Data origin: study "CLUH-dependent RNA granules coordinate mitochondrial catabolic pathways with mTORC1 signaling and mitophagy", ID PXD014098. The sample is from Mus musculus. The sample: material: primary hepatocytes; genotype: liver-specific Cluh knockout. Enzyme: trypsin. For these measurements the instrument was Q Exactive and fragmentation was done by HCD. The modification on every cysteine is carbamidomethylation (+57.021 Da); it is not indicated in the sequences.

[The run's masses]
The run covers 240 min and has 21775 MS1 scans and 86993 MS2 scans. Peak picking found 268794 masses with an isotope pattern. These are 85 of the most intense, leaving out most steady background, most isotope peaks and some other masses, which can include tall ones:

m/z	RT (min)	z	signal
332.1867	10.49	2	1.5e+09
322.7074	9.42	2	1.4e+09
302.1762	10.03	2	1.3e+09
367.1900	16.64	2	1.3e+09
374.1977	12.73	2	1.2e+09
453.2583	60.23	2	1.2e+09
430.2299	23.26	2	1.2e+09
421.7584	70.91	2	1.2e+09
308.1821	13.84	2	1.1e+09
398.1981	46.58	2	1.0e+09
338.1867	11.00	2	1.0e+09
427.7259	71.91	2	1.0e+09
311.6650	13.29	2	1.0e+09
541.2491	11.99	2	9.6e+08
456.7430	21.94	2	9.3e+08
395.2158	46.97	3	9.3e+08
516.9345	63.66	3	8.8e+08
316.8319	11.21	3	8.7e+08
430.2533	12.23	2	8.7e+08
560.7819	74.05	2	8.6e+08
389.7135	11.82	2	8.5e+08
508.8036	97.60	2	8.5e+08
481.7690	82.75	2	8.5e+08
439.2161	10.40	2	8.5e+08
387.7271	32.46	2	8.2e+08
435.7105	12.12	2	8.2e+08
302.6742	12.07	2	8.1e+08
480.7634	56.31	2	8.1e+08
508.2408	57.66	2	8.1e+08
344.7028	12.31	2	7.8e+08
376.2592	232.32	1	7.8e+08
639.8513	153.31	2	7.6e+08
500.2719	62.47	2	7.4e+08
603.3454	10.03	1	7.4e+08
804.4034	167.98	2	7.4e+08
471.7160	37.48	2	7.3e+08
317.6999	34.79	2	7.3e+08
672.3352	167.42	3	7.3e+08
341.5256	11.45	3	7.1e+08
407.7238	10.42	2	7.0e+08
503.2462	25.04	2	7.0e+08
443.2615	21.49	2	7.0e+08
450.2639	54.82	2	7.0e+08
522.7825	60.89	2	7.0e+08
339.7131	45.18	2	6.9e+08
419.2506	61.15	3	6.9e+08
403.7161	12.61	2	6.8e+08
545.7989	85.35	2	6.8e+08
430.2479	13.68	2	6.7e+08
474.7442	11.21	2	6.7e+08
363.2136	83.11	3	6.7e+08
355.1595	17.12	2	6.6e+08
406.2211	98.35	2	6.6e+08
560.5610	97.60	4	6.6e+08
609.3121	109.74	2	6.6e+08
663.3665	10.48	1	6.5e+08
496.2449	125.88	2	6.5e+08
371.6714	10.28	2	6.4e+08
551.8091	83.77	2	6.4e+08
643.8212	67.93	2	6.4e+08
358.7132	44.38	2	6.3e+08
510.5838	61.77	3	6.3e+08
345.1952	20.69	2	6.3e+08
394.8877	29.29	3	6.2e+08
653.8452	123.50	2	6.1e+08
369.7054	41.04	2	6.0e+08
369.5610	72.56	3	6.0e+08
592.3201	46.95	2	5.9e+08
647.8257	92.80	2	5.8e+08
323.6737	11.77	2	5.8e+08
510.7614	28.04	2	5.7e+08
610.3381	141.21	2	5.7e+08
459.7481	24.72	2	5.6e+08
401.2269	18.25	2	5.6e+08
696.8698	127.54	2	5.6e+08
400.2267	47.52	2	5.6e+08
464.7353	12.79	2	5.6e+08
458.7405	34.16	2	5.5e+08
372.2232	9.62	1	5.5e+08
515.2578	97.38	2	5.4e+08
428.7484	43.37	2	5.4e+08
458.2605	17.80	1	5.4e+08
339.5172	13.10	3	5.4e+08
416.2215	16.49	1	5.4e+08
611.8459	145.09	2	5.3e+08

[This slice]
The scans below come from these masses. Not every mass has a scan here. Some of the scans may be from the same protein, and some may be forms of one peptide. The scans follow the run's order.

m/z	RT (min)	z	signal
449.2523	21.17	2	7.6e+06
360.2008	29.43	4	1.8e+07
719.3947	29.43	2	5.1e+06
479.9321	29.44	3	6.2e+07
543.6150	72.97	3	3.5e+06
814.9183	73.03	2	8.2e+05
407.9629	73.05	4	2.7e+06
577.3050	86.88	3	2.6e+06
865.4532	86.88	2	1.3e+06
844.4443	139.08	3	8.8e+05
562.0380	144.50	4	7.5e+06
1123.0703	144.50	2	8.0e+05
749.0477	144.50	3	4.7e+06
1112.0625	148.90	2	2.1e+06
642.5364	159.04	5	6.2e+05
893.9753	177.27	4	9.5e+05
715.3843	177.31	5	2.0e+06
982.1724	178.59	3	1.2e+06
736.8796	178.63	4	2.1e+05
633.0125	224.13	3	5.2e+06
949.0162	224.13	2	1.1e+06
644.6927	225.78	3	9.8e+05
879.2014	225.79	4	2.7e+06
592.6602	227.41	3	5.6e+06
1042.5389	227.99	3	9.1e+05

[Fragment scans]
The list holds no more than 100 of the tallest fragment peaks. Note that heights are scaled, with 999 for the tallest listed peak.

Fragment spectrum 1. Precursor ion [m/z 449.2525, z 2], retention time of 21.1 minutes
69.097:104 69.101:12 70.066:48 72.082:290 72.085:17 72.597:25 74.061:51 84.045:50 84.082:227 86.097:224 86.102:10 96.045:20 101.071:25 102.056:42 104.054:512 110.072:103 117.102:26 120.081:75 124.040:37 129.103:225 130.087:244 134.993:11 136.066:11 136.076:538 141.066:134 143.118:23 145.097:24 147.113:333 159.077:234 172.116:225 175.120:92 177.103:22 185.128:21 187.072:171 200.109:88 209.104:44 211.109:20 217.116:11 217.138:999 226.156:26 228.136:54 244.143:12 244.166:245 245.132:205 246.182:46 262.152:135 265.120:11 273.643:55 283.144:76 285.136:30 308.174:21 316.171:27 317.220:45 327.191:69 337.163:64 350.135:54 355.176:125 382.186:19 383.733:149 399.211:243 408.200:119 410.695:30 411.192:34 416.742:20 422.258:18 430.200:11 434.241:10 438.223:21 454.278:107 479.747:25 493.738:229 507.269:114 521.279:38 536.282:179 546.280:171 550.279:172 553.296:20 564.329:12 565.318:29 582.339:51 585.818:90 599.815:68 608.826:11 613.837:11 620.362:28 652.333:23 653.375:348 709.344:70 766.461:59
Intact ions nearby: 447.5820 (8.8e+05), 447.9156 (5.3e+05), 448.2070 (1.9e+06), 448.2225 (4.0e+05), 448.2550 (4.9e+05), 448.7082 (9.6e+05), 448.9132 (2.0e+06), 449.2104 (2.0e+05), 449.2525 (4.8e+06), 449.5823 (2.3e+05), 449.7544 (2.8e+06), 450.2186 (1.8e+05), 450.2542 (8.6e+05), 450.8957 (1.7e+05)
Sequences that fit:
- MLAQHAVK | 99%
Source protein: Dolichyl-diphosphooligosaccharide--protein glycosyltransferase subunit 2 (Rpn2, Q9DBG6)
Fragment annotation: 72.082 (imm V), 84.045 (imm Q-NH3), 84.082 (imm K-NH3), 86.097 (imm L/I), 101.071 (imm Q), 104.054 (imm M), 110.072 (imm H), 129.103 (y1-H2O), 130.087 (y1-NH3), 147.113 (y1), 185.128 (LA internal), 209.104 (HA internal), 217.138 (a2), 245.132 (b2), 246.182 (y2), 308.174 (HAV internal), 316.171 (b3), 317.220 (y3), 327.191 (y6^2), 337.163 (AQH internal), 383.733 (y7^2), 408.200 (AQHA internal), 454.278 (y4), 582.339 (y5), 653.375 (y6), 766.461 (y7)
Another precursor seems to contribute: GEYFHSR/2 at m/z 448.21, with 175.120 (y1), 187.072 (b2), 262.152 (y2), 350.135 (b3), 399.211 (y3), 546.280 (y4), 709.344 (y5)

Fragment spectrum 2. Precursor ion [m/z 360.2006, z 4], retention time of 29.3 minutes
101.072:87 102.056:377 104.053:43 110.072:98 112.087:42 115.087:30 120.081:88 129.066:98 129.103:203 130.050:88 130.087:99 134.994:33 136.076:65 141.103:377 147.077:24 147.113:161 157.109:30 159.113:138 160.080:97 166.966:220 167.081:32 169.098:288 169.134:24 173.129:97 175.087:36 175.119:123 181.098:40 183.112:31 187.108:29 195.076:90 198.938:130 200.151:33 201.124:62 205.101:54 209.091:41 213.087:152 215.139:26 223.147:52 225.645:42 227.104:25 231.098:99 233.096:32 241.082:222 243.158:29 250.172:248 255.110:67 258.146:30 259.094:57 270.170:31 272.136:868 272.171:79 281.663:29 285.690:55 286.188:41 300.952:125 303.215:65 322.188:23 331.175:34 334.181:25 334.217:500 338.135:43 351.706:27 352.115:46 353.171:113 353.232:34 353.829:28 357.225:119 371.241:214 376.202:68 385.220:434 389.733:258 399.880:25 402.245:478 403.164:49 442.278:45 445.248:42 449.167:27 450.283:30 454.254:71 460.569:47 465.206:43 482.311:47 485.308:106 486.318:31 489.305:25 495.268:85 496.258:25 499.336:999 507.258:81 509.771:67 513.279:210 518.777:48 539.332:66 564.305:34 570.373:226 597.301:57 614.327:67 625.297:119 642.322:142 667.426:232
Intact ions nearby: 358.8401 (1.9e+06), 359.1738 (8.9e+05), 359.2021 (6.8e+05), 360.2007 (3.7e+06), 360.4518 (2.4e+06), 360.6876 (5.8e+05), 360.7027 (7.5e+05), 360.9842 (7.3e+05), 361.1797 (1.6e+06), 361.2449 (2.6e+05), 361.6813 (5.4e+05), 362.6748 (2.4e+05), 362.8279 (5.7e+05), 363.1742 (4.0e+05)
Sequences that fit:
- RDLQEEPAPVRK | 99%
Source protein: Leucine-rich PPR motif-containing protein, mitochondrial (Lrpprc, Q6PB66)
Fragment annotation: 101.072 (imm Q), 102.056 (imm E), 112.087 (imm R-NH3), 129.103 (y1-H2O), 130.087 (y1-NH3), 141.103 (PA-CO internal), 147.113 (y1), 169.098 (PA internal), 209.091 (EP-H2O internal), 223.147 (y6^3), 227.104 (EP internal), 231.098 (EE-CO internal), 241.082 (EE-H2O internal), 250.172 (y4^2), 255.110 (b2-NH3), 259.094 (EE internal), 272.136 (b2), 285.690 (y5^2), 286.188 (y2-NH3), 303.215 (y2), 334.217 (y6^2), 353.232 (PVR internal), 357.225 (a3), 385.220 (b3), 389.733 (y7-H2O^2), 454.254 (y8-H2O^2), 482.311 (y4-NH3), 495.268 (b4-H2O), 499.336 (y4), 513.279 (b4), 518.777 (y9-NH3^2), 570.373 (y5), 614.327 (a5), 625.297 (b5-NH3), 642.322 (b5), 667.426 (y6)

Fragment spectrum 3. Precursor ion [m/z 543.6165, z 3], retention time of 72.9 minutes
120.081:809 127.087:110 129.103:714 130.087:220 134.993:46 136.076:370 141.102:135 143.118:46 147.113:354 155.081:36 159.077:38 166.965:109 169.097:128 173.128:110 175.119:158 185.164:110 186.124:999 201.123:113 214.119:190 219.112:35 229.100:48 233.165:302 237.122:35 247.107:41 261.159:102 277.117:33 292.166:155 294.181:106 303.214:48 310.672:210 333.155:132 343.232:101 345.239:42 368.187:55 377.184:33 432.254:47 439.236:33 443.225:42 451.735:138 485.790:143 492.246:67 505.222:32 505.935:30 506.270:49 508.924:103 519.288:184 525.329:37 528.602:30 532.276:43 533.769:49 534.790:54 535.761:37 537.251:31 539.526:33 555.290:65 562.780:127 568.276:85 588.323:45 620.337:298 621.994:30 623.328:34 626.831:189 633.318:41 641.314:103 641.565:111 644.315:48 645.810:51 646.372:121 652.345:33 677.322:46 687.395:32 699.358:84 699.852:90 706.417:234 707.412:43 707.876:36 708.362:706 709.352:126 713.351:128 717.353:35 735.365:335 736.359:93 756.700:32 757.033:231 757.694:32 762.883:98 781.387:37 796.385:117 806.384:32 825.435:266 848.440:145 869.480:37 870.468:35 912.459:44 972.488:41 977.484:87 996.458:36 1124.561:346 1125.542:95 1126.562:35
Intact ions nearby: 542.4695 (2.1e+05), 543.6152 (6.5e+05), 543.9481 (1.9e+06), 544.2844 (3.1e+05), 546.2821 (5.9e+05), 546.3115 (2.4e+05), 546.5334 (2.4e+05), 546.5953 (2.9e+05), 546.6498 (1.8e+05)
Sequences that fit:
- NVYKFELDTSERK | 99%
Source protein: Dolichyl-diphosphooligosaccharide--protein glycosyltransferase subunit 2 (Rpn2, Q9DBG6)
Fragment annotation: 120.081 (imm F), 129.103 (y1-H2O), 130.087 (y1-NH3), 136.076 (imm Y), 147.113 (y1), 186.124 (a2), 214.119 (b2), 277.117 (FE internal), 292.166 (YK internal), 303.214 (y2), 310.672 (y5^2), 368.187 (y6^2), 377.184 (b3), 432.254 (y3), 439.236 (YKF internal), 519.288 (y4), 562.780 (y9^2), 568.276 (YKFE internal), 620.337 (y5), 626.831 (y10^2), 652.345 (b5), 699.358 (y11-H2O^2), 699.852 (y11-NH3^2), 708.362 (y11^2), 717.353 (y6-H2O), 735.365 (y6), 781.387 (b6), 848.440 (y7), 977.484 (y8), 1124.561 (y9)

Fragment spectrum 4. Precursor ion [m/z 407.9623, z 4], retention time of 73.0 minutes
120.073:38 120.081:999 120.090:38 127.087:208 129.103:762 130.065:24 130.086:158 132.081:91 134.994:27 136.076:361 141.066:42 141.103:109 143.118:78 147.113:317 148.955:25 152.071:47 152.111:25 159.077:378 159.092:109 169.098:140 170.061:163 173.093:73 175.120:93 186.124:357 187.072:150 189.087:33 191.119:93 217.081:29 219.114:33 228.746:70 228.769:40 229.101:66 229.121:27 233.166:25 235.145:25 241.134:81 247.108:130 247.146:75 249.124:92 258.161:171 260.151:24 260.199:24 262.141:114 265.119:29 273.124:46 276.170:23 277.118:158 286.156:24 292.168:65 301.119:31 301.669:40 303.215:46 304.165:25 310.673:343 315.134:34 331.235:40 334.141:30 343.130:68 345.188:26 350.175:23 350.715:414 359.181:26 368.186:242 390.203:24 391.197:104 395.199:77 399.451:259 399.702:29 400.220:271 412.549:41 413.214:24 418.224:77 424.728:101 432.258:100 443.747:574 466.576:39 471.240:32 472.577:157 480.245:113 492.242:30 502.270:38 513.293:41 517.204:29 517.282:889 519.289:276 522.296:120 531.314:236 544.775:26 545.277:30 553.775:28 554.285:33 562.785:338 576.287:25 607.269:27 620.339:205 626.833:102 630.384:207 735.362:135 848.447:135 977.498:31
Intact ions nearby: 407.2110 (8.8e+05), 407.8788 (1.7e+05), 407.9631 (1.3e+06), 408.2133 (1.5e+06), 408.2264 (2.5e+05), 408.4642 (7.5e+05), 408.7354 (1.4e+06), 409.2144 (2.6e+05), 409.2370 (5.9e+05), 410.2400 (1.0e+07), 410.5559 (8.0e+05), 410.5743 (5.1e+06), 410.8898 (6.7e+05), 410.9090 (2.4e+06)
Same neutral mass as scan 3, in a different charge state and at about the same time. Shared peaks include that scan's y5, y5^2, y6, y6^2, y7, y8, y9^2 and y10^2.
Sequences that fit:
- NVYKFELDTSERK | 99%
Source protein: Dolichyl-diphosphooligosaccharide--protein glycosyltransferase subunit 2 (Rpn2, Q9DBG6)
Fragment annotation: 120.081 (imm F), 129.103 (y1-H2O), 130.086 (y1-NH3), 136.076 (imm Y), 147.113 (y1), 152.111 (y2^2), 186.124 (a2), 260.151 (y4^2), 301.669 (y5-H2O^2), 303.215 (y2), 310.673 (y5^2), 359.181 (y6-H2O^2), 368.186 (y6^2), 390.203 (FEL internal), 391.197 (b6^2), 418.224 (y10^3), 424.728 (y7^2), 432.258 (y3), 472.577 (y11^3), 480.245 (y8-H2O^2), 502.270 (y4-NH3), 519.289 (y4), 553.775 (y9-H2O^2), 562.785 (y9^2), 620.339 (y5), 626.833 (y10^2), 735.362 (y6), 848.447 (y7), 977.498 (y8)

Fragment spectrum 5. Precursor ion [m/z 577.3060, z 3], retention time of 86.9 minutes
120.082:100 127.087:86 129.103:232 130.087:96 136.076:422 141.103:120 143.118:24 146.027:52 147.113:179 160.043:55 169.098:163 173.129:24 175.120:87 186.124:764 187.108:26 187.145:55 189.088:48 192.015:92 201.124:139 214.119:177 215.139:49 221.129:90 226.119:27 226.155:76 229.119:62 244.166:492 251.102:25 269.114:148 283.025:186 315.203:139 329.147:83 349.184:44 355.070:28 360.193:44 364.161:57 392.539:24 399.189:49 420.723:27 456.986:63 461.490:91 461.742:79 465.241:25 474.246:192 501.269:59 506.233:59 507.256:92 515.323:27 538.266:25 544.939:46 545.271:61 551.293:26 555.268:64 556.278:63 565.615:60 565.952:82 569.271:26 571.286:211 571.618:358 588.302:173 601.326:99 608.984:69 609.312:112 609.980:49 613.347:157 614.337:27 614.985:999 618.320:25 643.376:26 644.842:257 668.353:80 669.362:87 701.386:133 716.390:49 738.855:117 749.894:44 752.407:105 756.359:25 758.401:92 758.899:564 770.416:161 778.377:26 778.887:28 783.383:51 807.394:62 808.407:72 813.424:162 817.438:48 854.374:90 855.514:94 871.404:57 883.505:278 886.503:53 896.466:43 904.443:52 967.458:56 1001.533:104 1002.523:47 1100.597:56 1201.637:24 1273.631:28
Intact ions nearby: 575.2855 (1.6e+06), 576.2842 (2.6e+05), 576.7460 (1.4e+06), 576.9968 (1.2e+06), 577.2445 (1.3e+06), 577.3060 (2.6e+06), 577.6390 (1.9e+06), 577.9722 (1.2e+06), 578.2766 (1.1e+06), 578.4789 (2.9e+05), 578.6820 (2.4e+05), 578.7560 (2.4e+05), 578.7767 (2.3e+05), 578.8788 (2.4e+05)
Sequences that fit:
- NVDLSTVDKDQSIAPK | 99%
Source protein: Dolichyl-diphosphooligosaccharide--protein glycosyltransferase subunit 2 (Rpn2, Q9DBG6)
Fragment annotation: 129.103 (y1-H2O), 130.087 (y1-NH3), 147.113 (y1), 186.124 (a2), 214.119 (b2), 226.155 (y2-H2O), 244.166 (y2), 315.203 (y3), 329.147 (b3), 501.269 (y9^2), 515.323 (y5), 601.326 (y11^2), 643.376 (y6), 644.842 (y12^2), 701.386 (y13^2), 749.894 (y14-H2O^2), 758.401 (y7), 758.899 (y14^2), 886.503 (y8), 1001.533 (y9), 1100.597 (y10), 1201.637 (y11)

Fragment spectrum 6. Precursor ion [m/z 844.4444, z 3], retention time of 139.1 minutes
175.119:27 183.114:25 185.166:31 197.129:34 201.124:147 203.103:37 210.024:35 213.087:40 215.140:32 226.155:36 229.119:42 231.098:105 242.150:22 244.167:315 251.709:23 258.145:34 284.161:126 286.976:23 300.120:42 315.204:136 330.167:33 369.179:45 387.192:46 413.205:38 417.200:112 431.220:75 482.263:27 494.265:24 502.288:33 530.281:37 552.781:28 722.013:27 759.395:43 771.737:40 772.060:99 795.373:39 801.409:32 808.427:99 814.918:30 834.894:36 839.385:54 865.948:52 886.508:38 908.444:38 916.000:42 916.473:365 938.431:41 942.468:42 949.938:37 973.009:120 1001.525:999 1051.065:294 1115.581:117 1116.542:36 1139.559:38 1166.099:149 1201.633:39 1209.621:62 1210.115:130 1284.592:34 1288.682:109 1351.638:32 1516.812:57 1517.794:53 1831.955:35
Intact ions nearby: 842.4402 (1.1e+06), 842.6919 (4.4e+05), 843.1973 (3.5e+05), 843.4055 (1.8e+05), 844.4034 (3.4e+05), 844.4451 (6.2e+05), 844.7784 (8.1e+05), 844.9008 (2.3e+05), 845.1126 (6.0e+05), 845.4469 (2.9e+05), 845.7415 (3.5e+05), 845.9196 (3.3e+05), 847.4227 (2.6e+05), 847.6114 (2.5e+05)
Sequences that fit:
- ISTEVGITN[Deamidated]VDLSTVDKDQSIAPK | 30%
- ISTEVGITNVDLSTVDKDQ[Deamidated]SIAPK | 10%
- other | 60%
Source protein: Dolichyl-diphosphooligosaccharide--protein glycosyltransferase subunit 2 (Rpn2, Q9DBG6), if the peptide is right
Fragment annotation, taking the likeliest candidate: 183.114 (b2-H2O), 197.129 (IT-H2O internal), 201.124 (b2), 203.103 (TE-CO internal), 213.087 (TE-H2O internal), 215.140 (IT internal), 226.155 (y2-H2O), 229.119 (EV internal), 231.098 (TE internal), 244.167 (y2), 284.161 (b3-H2O), 315.204 (y3), 330.167 (TEV internal), 387.192 (TEVG internal), 413.205 (b4-H2O), 417.200 (STEV internal), 431.220 (b4), 502.288 (a5), 530.281 (b5), 808.427 (y15^2), 865.948 (y16^2), 886.508 (y8), 916.473 (b9), 973.009 (y18^2), 1001.525 (y9), 1051.065 (y20^2), 1115.581 (y21^2), 1166.099 (y22^2), 1201.633 (y11), 1209.621 (y23^2), 1210.115 (y23^2 13C), 1288.682 (y12), 1516.812 (y14), 1831.955 (y17)

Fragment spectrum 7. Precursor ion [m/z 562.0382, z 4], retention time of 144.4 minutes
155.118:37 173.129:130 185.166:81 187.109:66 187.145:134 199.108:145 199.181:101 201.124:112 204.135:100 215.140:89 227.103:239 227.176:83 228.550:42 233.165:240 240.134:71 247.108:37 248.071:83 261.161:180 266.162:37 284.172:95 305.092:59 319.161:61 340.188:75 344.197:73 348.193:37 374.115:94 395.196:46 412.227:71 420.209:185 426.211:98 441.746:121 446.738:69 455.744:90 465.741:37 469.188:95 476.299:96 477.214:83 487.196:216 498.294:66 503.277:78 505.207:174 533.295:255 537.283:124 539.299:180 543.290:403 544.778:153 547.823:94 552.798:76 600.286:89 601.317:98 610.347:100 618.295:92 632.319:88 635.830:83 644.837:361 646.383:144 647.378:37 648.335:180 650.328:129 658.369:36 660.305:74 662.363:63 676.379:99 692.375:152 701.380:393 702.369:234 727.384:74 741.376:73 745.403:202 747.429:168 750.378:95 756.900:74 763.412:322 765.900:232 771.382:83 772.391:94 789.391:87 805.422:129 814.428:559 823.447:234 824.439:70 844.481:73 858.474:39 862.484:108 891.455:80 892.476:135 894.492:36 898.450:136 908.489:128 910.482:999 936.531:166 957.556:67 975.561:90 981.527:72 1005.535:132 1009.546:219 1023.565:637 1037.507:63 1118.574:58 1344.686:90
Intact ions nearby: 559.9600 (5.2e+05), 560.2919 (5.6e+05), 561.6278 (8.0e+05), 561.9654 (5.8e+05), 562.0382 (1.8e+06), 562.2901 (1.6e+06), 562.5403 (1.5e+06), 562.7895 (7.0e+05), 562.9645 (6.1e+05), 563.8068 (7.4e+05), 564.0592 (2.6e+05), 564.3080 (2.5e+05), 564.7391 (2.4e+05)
Sequences that fit:
- SCGSLLPELSLAERTEFAHK | 99%
Source protein: Leucine-rich PPR motif-containing protein, mitochondrial (Lrpprc, Q6PB66)
Fragment annotation: 248.071 (b2), 266.162 (y2-H2O), 284.172 (y2), 305.092 (b3), 340.188 (LPE internal), 374.115 (b4-H2O), 477.214 (a5), 487.196 (b5-H2O), 505.207 (b5), 543.290 (y14^3), 544.778 (y9^2), 600.286 (b6-H2O), 601.317 (y10^2), 618.295 (b6), 635.830 (y11-H2O^2), 644.837 (y11^2), 692.375 (y12-H2O^2), 701.380 (y12^2), 756.900 (y13-H2O^2), 765.900 (y13^2), 805.422 (y14-H2O^2), 814.428 (y14^2)

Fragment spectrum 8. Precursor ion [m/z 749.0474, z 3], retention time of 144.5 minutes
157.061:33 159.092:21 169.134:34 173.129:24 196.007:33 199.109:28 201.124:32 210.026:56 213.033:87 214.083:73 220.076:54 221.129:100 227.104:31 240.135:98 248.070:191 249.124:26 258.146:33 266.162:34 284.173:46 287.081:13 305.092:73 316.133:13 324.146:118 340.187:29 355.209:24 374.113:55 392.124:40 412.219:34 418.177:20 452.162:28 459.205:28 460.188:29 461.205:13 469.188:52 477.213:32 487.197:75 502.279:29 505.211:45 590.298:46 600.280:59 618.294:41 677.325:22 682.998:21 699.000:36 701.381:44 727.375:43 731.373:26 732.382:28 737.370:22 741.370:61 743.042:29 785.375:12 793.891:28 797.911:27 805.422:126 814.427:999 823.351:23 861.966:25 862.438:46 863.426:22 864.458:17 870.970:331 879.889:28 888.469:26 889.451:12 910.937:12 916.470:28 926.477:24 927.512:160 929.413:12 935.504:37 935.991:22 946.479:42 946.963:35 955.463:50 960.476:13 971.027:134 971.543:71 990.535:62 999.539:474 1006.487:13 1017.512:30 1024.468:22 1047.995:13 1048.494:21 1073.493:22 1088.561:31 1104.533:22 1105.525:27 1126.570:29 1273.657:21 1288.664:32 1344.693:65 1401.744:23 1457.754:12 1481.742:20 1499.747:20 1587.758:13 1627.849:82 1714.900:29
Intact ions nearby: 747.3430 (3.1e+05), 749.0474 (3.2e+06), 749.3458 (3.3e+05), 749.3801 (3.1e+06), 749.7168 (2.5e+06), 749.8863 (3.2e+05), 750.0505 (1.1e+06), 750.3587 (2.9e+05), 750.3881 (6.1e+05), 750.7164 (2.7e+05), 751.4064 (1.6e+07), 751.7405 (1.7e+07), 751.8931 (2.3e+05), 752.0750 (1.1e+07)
Same neutral mass as scan 7, at another charge and at about the same time. Shared peaks include that scan's b2, b3, b5, b6, y2, y12^2 and y14^2.
Sequences that fit:
- SCGSLLPELSLAERTEFAHK | 99%
Source protein: Leucine-rich PPR motif-containing protein, mitochondrial (Lrpprc, Q6PB66)
Fragment annotation: 173.129 (SL-CO internal), 199.109 (PE-CO internal), 201.124 (SL internal), 220.076 (a2), 227.104 (PE internal), 240.135 (GSL-H2O internal), 248.070 (b2), 258.146 (GSL internal), 266.162 (y2-H2O), 284.173 (y2), 287.081 (b3-H2O), 305.092 (b3), 340.187 (LPE internal), 355.209 (y3), 374.113 (b4-H2O), 392.124 (b4), 418.177 (CGSL internal), 477.213 (a5), 487.197 (b5-H2O), 502.279 (y4), 505.211 (b5), 590.298 (a6), 600.280 (b6-H2O), 618.294 (b6), 701.381 (y12^2), 743.042 (precursor-H2O^3), 805.422 (y14-H2O^2), 814.427 (y14^2), 861.966 (y15-H2O^2), 863.426 (b16-H2O^2), 870.970 (y15^2), 888.469 (y7), 927.512 (y16^2), 971.027 (y17^2), 990.535 (y18-H2O^2), 999.539 (y18^2), 1017.512 (y8), 1288.664 (y11), 1401.744 (y12), 1627.849 (y14)

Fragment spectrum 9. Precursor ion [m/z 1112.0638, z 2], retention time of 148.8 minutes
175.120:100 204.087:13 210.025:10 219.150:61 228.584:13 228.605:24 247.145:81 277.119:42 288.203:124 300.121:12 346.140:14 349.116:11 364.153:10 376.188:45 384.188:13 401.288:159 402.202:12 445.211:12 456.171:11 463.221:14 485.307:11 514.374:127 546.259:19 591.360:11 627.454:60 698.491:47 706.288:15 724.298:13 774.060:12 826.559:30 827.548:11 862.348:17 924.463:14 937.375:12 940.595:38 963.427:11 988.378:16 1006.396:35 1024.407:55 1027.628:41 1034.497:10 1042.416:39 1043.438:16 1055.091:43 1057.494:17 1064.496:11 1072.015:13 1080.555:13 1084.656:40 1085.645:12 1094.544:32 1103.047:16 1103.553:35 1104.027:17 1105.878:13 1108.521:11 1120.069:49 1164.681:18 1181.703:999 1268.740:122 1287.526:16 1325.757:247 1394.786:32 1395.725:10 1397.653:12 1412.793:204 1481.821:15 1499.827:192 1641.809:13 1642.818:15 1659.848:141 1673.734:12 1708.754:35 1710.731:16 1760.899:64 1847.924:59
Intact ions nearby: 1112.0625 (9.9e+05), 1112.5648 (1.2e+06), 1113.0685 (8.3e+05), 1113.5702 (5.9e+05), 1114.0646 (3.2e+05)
Sequences that fit:
- VFESTCSSGSPGSNQALLLLR | 99%
Source protein: Leucine-rich PPR motif-containing protein, mitochondrial (Lrpprc, Q6PB66)
Fragment annotation: 175.120 (y1), 219.150 (a2), 247.145 (b2), 277.119 (FE internal), 288.203 (y2), 346.140 (FES-H2O internal), 349.116 (STC internal), 364.153 (FES internal), 376.188 (b3), 401.288 (y3), 445.211 (b4-H2O), 463.221 (b4), 514.374 (y4), 546.259 (b5-H2O), 591.360 (y11^2), 627.454 (y5), 698.491 (y6), 706.288 (b6-H2O), 724.298 (b6), 826.559 (y7), 924.463 (y18^2), 937.375 (b9-H2O), 940.595 (y8), 1024.407 (b10-H2O), 1027.628 (y9), 1042.416 (b10), 1084.656 (y10), 1103.047 (precursor-H2O^2), 1103.553 (precursor-NH3^2), 1164.681 (y11-NH3), 1181.703 (y11), 1268.740 (y12), 1325.757 (y13), 1394.786 (y14-H2O), 1412.793 (y14), 1481.821 (y15-H2O), 1499.827 (y15), 1642.818 (y16-NH3), 1659.848 (y16), 1760.899 (y17), 1847.924 (y18)

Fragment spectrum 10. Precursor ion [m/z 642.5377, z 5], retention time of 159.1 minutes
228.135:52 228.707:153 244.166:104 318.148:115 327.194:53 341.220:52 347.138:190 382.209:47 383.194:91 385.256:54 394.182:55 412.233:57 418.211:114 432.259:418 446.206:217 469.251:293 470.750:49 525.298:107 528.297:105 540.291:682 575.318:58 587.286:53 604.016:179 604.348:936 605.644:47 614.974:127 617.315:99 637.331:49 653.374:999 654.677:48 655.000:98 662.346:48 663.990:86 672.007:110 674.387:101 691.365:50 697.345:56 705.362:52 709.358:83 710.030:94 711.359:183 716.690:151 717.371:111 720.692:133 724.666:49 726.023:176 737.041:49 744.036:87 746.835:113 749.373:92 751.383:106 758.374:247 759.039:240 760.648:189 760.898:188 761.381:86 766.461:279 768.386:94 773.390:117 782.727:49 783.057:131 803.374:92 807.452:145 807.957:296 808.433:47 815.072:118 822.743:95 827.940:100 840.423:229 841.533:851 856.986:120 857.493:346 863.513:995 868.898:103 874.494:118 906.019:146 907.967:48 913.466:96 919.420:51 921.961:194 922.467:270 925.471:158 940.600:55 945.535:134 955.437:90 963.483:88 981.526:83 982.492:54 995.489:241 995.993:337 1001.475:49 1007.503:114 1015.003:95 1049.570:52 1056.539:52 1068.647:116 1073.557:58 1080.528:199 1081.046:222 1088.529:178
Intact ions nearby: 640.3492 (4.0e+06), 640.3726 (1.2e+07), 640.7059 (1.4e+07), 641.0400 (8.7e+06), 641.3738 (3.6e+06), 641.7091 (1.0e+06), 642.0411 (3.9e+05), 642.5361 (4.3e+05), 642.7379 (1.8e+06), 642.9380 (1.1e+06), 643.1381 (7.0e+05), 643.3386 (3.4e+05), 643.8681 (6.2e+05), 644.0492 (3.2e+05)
Sequences that fit:
- AVM[Oxidation]EALREEGFPIRPHYFWPLLAGHQK | 90%
Source protein: Leucine-rich PPR motif-containing protein, mitochondrial (Lrpprc, Q6PB66)
Fragment annotation: 318.148 (b3), 327.194 (y6^2), 383.194 (b4-CH4SO), 394.182 (AGHQ internal), 412.233 (y3), 432.259 (y8^2), 469.251 (y4), 525.298 (y9^2), 540.291 (y5), 617.315 (b16^3), 653.374 (y6), 720.692 (b18^3), 766.461 (y7), 782.727 (b19^3), 783.057 (b19^3 13C), 815.072 (b20^3), 863.513 (y8), 925.471 (b16^2), 1049.570 (y9), 1080.528 (b18^2)

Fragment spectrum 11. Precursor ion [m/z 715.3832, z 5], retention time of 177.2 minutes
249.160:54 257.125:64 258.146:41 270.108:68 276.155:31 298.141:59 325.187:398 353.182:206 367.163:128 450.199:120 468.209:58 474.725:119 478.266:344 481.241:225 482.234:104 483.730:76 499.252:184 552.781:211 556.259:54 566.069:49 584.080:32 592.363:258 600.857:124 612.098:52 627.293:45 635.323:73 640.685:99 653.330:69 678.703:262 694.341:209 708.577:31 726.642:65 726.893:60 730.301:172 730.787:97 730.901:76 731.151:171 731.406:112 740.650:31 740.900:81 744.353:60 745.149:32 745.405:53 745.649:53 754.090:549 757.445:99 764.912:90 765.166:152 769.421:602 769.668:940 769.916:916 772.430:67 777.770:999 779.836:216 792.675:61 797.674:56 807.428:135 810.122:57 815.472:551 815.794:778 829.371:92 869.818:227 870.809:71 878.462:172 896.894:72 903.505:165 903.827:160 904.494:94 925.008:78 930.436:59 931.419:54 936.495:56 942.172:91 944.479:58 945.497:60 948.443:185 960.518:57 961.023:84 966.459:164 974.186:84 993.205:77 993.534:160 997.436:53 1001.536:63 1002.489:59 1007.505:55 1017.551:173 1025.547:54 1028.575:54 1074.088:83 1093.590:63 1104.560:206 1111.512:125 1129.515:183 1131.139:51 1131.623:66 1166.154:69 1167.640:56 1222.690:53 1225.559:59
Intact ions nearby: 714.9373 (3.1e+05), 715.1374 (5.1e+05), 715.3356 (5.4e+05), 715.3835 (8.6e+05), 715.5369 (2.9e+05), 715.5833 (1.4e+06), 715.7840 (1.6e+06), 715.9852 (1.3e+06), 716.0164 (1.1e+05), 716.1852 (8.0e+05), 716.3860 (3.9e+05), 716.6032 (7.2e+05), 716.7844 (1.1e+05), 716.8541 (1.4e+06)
Sequences that fit:
- QAGIEPGPDTYLALLNAHAERGDIGQVRQILEK | 90%
Source protein: Leucine-rich PPR motif-containing protein, mitochondrial (Lrpprc, Q6PB66)
Fragment annotation: 257.125 (b3), 258.146 (y2-H2O), 270.108 (GPD internal), 276.155 (y2), 353.182 (b4-NH3), 367.163 (PGPD internal), 468.209 (PGPDT internal), 481.241 (b5-H2O), 499.252 (b5), 592.363 (y10^2), 635.323 (b7-H2O), 640.685 (y17^3), 653.330 (b7), 678.703 (y18^3), 754.090 (y20^3), 777.770 (y21^3), 815.472 (y22^3), 869.818 (y23^3), 903.505 (y24^3), 925.008 (y16^2), 948.443 (b10-H2O), 960.518 (y17^2), 961.023 (y17^2 13C), 966.459 (b10), 974.186 (y26^3), 993.205 (y27^3), 993.534 (y27^3 13C), 1017.551 (y18^2), 1025.547 (y28^3), 1074.088 (y19^2), 1111.512 (b11-H2O), 1129.515 (b11), 1166.154 (y21^2), 1222.690 (y22^2), 1225.559 (b12-NH3)

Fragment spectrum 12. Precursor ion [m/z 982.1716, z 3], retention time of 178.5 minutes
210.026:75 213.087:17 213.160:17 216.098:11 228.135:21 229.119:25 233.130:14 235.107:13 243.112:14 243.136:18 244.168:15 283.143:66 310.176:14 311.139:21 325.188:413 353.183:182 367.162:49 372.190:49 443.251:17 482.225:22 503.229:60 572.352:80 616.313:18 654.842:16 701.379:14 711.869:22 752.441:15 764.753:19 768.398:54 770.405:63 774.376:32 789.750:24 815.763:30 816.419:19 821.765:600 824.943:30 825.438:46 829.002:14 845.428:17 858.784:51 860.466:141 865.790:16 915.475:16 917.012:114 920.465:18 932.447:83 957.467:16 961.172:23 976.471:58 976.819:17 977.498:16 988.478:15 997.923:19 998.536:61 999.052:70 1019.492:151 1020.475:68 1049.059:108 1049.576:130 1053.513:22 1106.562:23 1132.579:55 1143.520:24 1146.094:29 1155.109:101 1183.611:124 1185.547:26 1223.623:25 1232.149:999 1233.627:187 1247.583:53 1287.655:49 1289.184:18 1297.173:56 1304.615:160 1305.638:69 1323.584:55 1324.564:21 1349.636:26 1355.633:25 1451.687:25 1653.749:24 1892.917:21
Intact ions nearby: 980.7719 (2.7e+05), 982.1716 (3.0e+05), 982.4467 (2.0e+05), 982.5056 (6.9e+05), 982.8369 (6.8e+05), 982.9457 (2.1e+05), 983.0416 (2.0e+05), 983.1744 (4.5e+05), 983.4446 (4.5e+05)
Sequences that fit:
- [Gln->pyro-Glu]-QAGIEPGPDTYLALLNAHAERGDIGQVR | 99%
Source protein: Leucine-rich PPR motif-containing protein, mitochondrial (Lrpprc, Q6PB66)
Fragment annotation: 325.188 (a4), 353.183 (b4), 367.162 (PGPD internal), 482.225 (b5), 572.352 (y5), 654.842 (y12^2), 711.869 (y13^2), 768.398 (y14^2), 816.419 (y15-NH3^2), 824.943 (y15^2), 825.438 (y15^2 13C), 860.466 (y16^2), 917.012 (y17^2), 998.536 (y18^2), 1049.059 (y19^2), 1106.562 (y20^2), 1146.094 (y21-H2O^2), 1155.109 (y21^2), 1183.611 (y22^2), 1223.623 (y23-NH3^2), 1232.149 (y23^2), 1287.655 (y24-H2O^2)

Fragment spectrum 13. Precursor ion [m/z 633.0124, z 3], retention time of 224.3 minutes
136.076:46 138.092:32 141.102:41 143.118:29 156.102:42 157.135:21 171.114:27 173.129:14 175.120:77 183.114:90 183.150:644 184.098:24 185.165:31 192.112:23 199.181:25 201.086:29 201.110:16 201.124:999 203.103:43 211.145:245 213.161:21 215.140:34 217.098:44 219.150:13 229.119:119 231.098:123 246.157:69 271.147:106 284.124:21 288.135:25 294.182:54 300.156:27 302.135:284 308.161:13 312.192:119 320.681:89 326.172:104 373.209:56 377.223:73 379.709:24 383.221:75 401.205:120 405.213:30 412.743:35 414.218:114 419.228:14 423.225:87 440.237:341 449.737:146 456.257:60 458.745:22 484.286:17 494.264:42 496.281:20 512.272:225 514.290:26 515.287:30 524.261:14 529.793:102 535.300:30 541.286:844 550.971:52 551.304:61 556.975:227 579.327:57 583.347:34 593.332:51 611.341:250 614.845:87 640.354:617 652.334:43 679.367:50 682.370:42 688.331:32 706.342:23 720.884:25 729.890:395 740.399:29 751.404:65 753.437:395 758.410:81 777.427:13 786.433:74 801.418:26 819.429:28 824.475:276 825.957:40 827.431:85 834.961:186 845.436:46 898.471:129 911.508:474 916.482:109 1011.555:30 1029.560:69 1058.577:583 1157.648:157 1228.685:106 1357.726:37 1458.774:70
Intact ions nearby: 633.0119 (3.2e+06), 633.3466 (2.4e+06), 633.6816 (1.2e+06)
Sequences that fit:
- DLPITEAVFSALVTGHAR | 99%
Source protein: Leucine-rich PPR motif-containing protein, mitochondrial (Lrpprc, Q6PB66)
Fragment annotation: 143.118 (AV-CO internal), 171.114 (AV internal), 175.120 (y1), 183.150 (LP-CO internal), 185.165 (LV-CO internal), 192.112 (y3^2), 201.086 (EA internal), 201.124 (a2), 203.103 (TE-CO internal), 211.145 (LP internal), 213.161 (LV internal), 215.140 (IT internal), 229.119 (b2), 231.098 (TE internal), 246.157 (y2), 271.147 (y5^2), 284.124 (TEA-H2O internal), 294.182 (PIT-H2O internal), 300.156 (EAV internal), 302.135 (TEA internal), 308.161 (b3-H2O), 312.192 (PIT internal), 320.681 (y6^2), 326.172 (b3), 377.223 (y7^2), 401.205 (TEAV internal), 405.213 (AVFS internal), 412.743 (y8^2), 419.228 (FSAL internal), 440.237 (y4), 456.257 (y9^2), 512.272 (PITEA internal), 524.261 (y5-NH3), 529.793 (y10^2), 541.286 (y5), 556.975 (y16^3), 579.327 (y11^2), 611.341 (PITEAV internal), 614.845 (y12^2), 640.354 (y6), 679.367 (y13^2), 720.884 (y14-H2O^2), 729.890 (y14^2), 753.437 (y7), 777.427 (y15-H2O^2), 786.433 (y15^2), 824.475 (y8), 825.957 (y16-H2O^2), 834.961 (y16^2), 911.508 (y9), 1058.577 (y10), 1157.648 (y11), 1228.685 (y12), 1357.726 (y13), 1458.774 (y14)

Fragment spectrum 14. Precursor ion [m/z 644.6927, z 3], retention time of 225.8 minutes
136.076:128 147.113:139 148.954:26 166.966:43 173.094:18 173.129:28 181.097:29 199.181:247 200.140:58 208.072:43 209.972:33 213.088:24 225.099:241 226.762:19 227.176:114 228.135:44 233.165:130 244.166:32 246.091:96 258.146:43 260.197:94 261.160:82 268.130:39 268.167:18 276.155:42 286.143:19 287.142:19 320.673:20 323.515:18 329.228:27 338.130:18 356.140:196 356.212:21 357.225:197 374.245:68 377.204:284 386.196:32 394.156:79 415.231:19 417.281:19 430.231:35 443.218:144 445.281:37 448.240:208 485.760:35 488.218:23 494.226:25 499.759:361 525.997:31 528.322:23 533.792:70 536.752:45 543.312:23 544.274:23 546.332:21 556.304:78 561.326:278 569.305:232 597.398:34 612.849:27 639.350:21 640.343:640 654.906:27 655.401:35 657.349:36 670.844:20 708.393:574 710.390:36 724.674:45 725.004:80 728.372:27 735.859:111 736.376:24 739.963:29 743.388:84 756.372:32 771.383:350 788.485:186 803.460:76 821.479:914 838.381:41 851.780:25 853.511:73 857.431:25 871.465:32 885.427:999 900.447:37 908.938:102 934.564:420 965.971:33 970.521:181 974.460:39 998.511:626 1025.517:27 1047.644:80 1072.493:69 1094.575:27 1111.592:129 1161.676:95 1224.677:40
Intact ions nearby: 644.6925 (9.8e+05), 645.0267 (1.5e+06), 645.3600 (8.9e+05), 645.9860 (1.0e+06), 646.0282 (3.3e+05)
Sequences that fit:
- RSIPDAMNLILFLATEK | 99%
Source protein: Leucine-rich PPR motif-containing protein, mitochondrial (Lrpprc, Q6PB66)
Fragment annotation: 147.113 (y1), 173.094 (AT internal), 199.181 (LI-CO internal), 200.140 (NL-CO internal), 213.088 (PD internal), 227.176 (LI internal), 228.135 (NL internal), 233.165 (LF-CO internal), 246.091 (MN internal), 258.146 (y2-H2O), 261.160 (LF internal), 276.155 (y2), 320.673 (b6^2), 329.228 (a3), 357.225 (b3), 374.245 (ILF internal), 377.204 (y3), 386.196 (b7^2), 430.231 (y4-H2O), 443.218 (b8^2), 445.281 (LFLA internal), 448.240 (y4), 499.759 (b9^2), 543.312 (y5-H2O), 556.304 (b10^2), 561.326 (y5), 569.305 (b5), 612.849 (b11^2), 640.343 (b6), 708.393 (y6), 743.388 (a7), 771.383 (b7), 821.479 (y7), 857.431 (a8), 885.427 (b8), 934.564 (y8), 970.521 (a9), 998.511 (b9), 1047.644 (y9), 1094.575 (b10-NH3), 1111.592 (b10), 1224.677 (b11)

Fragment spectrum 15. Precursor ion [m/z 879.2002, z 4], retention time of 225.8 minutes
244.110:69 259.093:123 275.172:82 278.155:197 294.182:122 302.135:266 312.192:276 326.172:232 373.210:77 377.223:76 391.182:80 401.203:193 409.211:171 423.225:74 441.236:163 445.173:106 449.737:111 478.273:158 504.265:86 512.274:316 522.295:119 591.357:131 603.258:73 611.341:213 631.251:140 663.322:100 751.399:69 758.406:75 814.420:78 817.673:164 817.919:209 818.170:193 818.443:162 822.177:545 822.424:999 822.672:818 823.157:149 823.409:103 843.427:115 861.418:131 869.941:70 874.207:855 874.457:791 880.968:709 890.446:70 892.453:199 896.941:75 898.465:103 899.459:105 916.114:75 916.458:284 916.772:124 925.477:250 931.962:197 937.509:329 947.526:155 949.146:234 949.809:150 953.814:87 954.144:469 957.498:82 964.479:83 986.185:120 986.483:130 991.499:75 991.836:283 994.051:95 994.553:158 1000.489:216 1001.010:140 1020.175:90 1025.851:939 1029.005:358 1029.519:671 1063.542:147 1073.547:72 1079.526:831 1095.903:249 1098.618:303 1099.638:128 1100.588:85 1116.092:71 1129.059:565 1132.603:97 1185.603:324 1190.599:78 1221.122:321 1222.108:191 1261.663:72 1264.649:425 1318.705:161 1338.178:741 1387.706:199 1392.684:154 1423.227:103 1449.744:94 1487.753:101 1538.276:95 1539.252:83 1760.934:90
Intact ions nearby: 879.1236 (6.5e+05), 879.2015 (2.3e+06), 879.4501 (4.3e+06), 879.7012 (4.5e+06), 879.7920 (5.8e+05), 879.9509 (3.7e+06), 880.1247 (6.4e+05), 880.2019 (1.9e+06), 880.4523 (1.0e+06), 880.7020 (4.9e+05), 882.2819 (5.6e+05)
Against scan 13, the neutral mass is about 1616.76 Da heavier. Shared peaks include that scan's b3. Moved by the same mass, divided by the ion's charge: that scan's y3^2 to 1000.489 (y18^2 here), y5^2 to 1079.526 (y20^2 here), y6^2 to 1129.059 (y21^2 here), y7^2 to 1185.603 (y22^2 here), y8^2 to 1221.122 (y23^2 here).
Sequences that fit:
- DLPITEAVFSALVTGHARAGDMENAENILTVMK | 99%
Source protein: Leucine-rich PPR motif-containing protein, mitochondrial (Lrpprc, Q6PB66)
Fragment annotation: 278.155 (y2), 294.182 (PIT-H2O internal), 302.135 (TEA internal), 312.192 (PIT internal), 326.172 (b3), 377.223 (y3), 401.203 (TEAV internal), 441.236 (PITE internal), 478.273 (y4), 512.274 (PITEA internal), 522.295 (b5-H2O), 591.357 (y5), 611.341 (PITEAV internal), 814.420 (y23^3), 822.177 (y31^4), 822.424 (y31^4 13C), 822.672 (y31^4 13C2), 843.427 (y24^3), 892.453 (y25^3), 925.477 (y26^3), 931.962 (y17^2), 947.526 (y8), 949.146 (y27^3), 991.499 (y18-H2O^2), 1000.489 (y18^2), 1025.851 (y29^3), 1029.005 (y19^2), 1063.542 (y30^3), 1073.547 (b10), 1079.526 (y20^2), 1095.903 (y31^3), 1129.059 (y21^2), 1132.603 (y10), 1185.603 (y22^2), 1221.122 (y23^2), 1261.663 (y11), 1264.649 (y24^2), 1338.178 (y25^2), 1387.706 (y26^2), 1392.684 (y12), 1423.227 (y27^2), 1487.753 (y28^2), 1538.276 (y29^2)
Another precursor seems to contribute: QEFGWIIPTLMGYPLAEGKLDQK/3 at m/z 878.80, with 275.172 (y2), 1098.618 (y10), 1318.705 (y12), 1449.744 (y13), 1760.934 (y16)

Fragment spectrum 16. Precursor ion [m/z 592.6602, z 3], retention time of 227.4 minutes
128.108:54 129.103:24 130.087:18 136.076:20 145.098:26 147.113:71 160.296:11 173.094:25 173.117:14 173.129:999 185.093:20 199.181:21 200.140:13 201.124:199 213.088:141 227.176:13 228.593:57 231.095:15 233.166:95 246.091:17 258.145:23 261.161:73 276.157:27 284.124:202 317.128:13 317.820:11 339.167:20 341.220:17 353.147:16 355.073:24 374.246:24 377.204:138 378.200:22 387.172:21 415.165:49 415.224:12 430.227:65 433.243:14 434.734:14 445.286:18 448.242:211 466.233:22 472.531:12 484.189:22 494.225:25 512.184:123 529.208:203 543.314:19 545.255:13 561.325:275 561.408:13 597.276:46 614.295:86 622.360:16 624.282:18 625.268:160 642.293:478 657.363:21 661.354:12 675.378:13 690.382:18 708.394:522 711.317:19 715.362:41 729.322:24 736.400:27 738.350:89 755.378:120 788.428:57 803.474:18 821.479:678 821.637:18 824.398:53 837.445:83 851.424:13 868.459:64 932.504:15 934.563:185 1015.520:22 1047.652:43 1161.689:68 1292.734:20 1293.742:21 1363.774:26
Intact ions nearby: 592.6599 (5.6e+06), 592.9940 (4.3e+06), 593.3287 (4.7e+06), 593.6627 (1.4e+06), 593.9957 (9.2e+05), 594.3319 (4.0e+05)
Compared with scan 14, the neutral mass is about 156.10 Da lighter. Recurring here: scan 14's y2, y3, y4, y5, y6, y7, y8 and y9. Moved by the same mass: scan 14's b3 to 201.124 (b2 here), b8 to 729.322 (b7 here).
Sequences that fit:
- SIPDAMNLILFLATEK | 99%
Source protein: Leucine-rich PPR motif-containing protein, mitochondrial (Lrpprc, Q6PB66)
Fragment annotation: 129.103 (y1-H2O), 130.087 (y1-NH3), 147.113 (y1), 173.129 (a2), 185.093 (PD-CO internal), 199.181 (LI-CO internal), 201.124 (b2), 213.088 (PD internal), 227.176 (LI internal), 233.166 (LF-CO internal), 246.091 (MN internal), 258.145 (y2-H2O), 261.161 (LF internal), 276.157 (y2), 284.124 (PDA internal), 317.128 (AMN internal), 341.220 (NLI internal), 374.246 (ILF internal), 377.204 (y3), 415.165 (PDAM internal), 430.227 (y4-H2O), 433.243 (FLAT internal), 445.286 (LFLA internal), 448.242 (y4), 466.233 (b5-H2O), 529.208 (PDAMN internal), 543.314 (y5-H2O), 561.325 (y5), 597.276 (b6-H2O), 642.293 (PDAMNL internal), 690.382 (y6-H2O), 708.394 (y6), 711.317 (b7-H2O), 729.322 (b7), 788.428 (y14^2), 803.474 (y7-H2O), 821.479 (y7), 824.398 (b8-H2O), 934.563 (y8), 1047.652 (y9), 1161.689 (y10), 1292.734 (y11), 1293.742 (y11 13C), 1363.774 (y12)
Another precursor seems to contribute: TAVDSGIALLTNFQVTK/3 at m/z 593.33, with 173.094 (b2), 622.360 (y5), 715.362 (b8), 736.400 (y6), 837.445 (y7)

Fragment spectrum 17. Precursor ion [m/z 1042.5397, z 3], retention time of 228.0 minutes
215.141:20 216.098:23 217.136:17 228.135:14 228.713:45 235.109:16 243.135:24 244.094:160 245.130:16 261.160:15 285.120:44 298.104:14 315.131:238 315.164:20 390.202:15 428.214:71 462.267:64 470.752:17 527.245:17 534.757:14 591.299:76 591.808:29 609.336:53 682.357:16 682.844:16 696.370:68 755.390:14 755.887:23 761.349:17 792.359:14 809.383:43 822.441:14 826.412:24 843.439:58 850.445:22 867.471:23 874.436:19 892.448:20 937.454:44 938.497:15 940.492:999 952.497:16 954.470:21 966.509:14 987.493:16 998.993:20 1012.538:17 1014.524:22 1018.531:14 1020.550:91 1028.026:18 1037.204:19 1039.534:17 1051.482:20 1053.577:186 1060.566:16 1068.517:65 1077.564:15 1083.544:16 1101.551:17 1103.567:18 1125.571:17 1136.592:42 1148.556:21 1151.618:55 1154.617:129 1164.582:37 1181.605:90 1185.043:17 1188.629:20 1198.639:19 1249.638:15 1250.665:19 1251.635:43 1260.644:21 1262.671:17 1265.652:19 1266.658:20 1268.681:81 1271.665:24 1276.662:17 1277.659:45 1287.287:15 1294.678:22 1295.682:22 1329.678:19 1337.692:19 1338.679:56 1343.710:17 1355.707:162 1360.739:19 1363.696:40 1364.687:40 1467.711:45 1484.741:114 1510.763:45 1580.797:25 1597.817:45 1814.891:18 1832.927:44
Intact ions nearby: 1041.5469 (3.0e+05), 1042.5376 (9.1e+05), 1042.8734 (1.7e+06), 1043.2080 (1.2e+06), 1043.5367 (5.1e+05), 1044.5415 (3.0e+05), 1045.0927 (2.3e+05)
Sequences that fit:
- NEAINGNLQNILSFLESNTLPFSFSSLR | 99%
Source protein: Leucine-rich PPR motif-containing protein, mitochondrial (Lrpprc, Q6PB66)
Fragment annotation: 215.141 (TL internal), 216.098 (a2), 217.136 (PF-CO internal), 228.135 (IN internal), 235.109 (SF internal), 243.135 (LE internal), 244.094 (b2), 245.130 (PF internal), 261.160 (FL internal), 298.104 (b3-NH3), 315.131 (b3), 390.202 (FLE internal), 428.214 (b4), 462.267 (y4), 470.752 (y8^2), 609.336 (y5), 696.370 (y6), 809.383 (b8-NH3), 826.412 (b8), 843.439 (y7), 937.454 (b9-NH3), 940.492 (y8), 954.470 (b9), 1020.550 (y18-H2O^2), 1051.482 (b10-NH3), 1053.577 (y9), 1068.517 (b10), 1077.564 (y19-H2O^2), 1154.617 (y10), 1164.582 (b11-NH3), 1181.605 (b11), 1198.639 (y21-NH3^2), 1250.665 (y11-H2O), 1251.635 (y11-NH3), 1268.681 (y11), 1276.662 (b12-H2O), 1277.659 (b12-NH3), 1294.678 (b12), 1295.682 (b12 13C), 1337.692 (y12-H2O), 1338.679 (y12-NH3), 1355.707 (y12), 1363.696 (b13-H2O), 1364.687 (b13-NH3), 1467.711 (y13-NH3), 1484.741 (y13), 1510.763 (b14-H2O), 1580.797 (y14-NH3), 1597.817 (y14), 1814.891 (y16-NH3)

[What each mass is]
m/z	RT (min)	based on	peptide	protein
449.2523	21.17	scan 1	MLAQHAVK	Rpn2
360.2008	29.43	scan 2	RDLQEEPAPVRK	Lrpprc
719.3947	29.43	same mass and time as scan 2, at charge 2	RDLQEEPAPVRK	Lrpprc
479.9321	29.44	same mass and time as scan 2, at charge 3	RDLQEEPAPVRK	Lrpprc
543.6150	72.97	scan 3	NVYKFELDTSERK	Rpn2
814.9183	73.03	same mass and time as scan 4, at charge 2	NVYKFELDTSERK	Rpn2
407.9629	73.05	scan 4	NVYKFELDTSERK	Rpn2
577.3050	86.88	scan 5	NVDLSTVDKDQSIAPK	Rpn2
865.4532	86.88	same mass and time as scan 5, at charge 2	NVDLSTVDKDQSIAPK	Rpn2
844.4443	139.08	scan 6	ISTEVGITN[Deamidated]VDLSTVDKDQSIAPK (only a guess)	Rpn2, if the peptide is right
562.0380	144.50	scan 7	SCGSLLPELSLAERTEFAHK	Lrpprc
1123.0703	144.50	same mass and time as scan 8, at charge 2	SCGSLLPELSLAERTEFAHK	Lrpprc
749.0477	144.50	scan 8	SCGSLLPELSLAERTEFAHK	Lrpprc
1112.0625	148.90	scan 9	VFESTCSSGSPGSNQALLLLR	Lrpprc
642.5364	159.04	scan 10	AVM[Oxidation]EALREEGFPIRPHYFWPLLAGHQK	Lrpprc
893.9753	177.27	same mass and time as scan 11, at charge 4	QAGIEPGPDTYLALLNAHAERGDIGQVRQILEK	Lrpprc
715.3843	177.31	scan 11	QAGIEPGPDTYLALLNAHAERGDIGQVRQILEK	Lrpprc
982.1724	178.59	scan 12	[Gln->pyro-Glu]-QAGIEPGPDTYLALLNAHAERGDIGQVR	Lrpprc
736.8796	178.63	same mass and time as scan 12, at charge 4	[Gln->pyro-Glu]-QAGIEPGPDTYLALLNAHAERGDIGQVR	Lrpprc
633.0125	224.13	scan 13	DLPITEAVFSALVTGHAR	Lrpprc
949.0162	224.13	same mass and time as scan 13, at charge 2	DLPITEAVFSALVTGHAR	Lrpprc
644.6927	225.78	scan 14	RSIPDAMNLILFLATEK	Lrpprc
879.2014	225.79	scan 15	DLPITEAVFSALVTGHARAGDMENAENILTVMK	Lrpprc
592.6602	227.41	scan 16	SIPDAMNLILFLATEK	Lrpprc
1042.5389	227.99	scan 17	NEAINGNLQNILSFLESNTLPFSFSSLR	Lrpprc

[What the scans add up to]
- Scans 1, 3, 4 and 5: 3 peptides of Dolichyl-diphosphooligosaccharide--protein glycosyltransferase subunit 2 (Rpn2, Q9DBG6). These scans cover residues 377-392, 457-469 and 620-627 of its 631 residues. Scan 6 may belong here too.
- Scans 2, 7, 8, 9, 10, 11, 12, 13, 14, 15, 16 and 17: 11 peptides of Leucine-rich PPR motif-containing protein, mitochondrial (Lrpprc, Q6PB66). These scans cover residues 66-77, 107-147, 226-291, 332-348, 424-450 and 513-540 of its 1392 residues.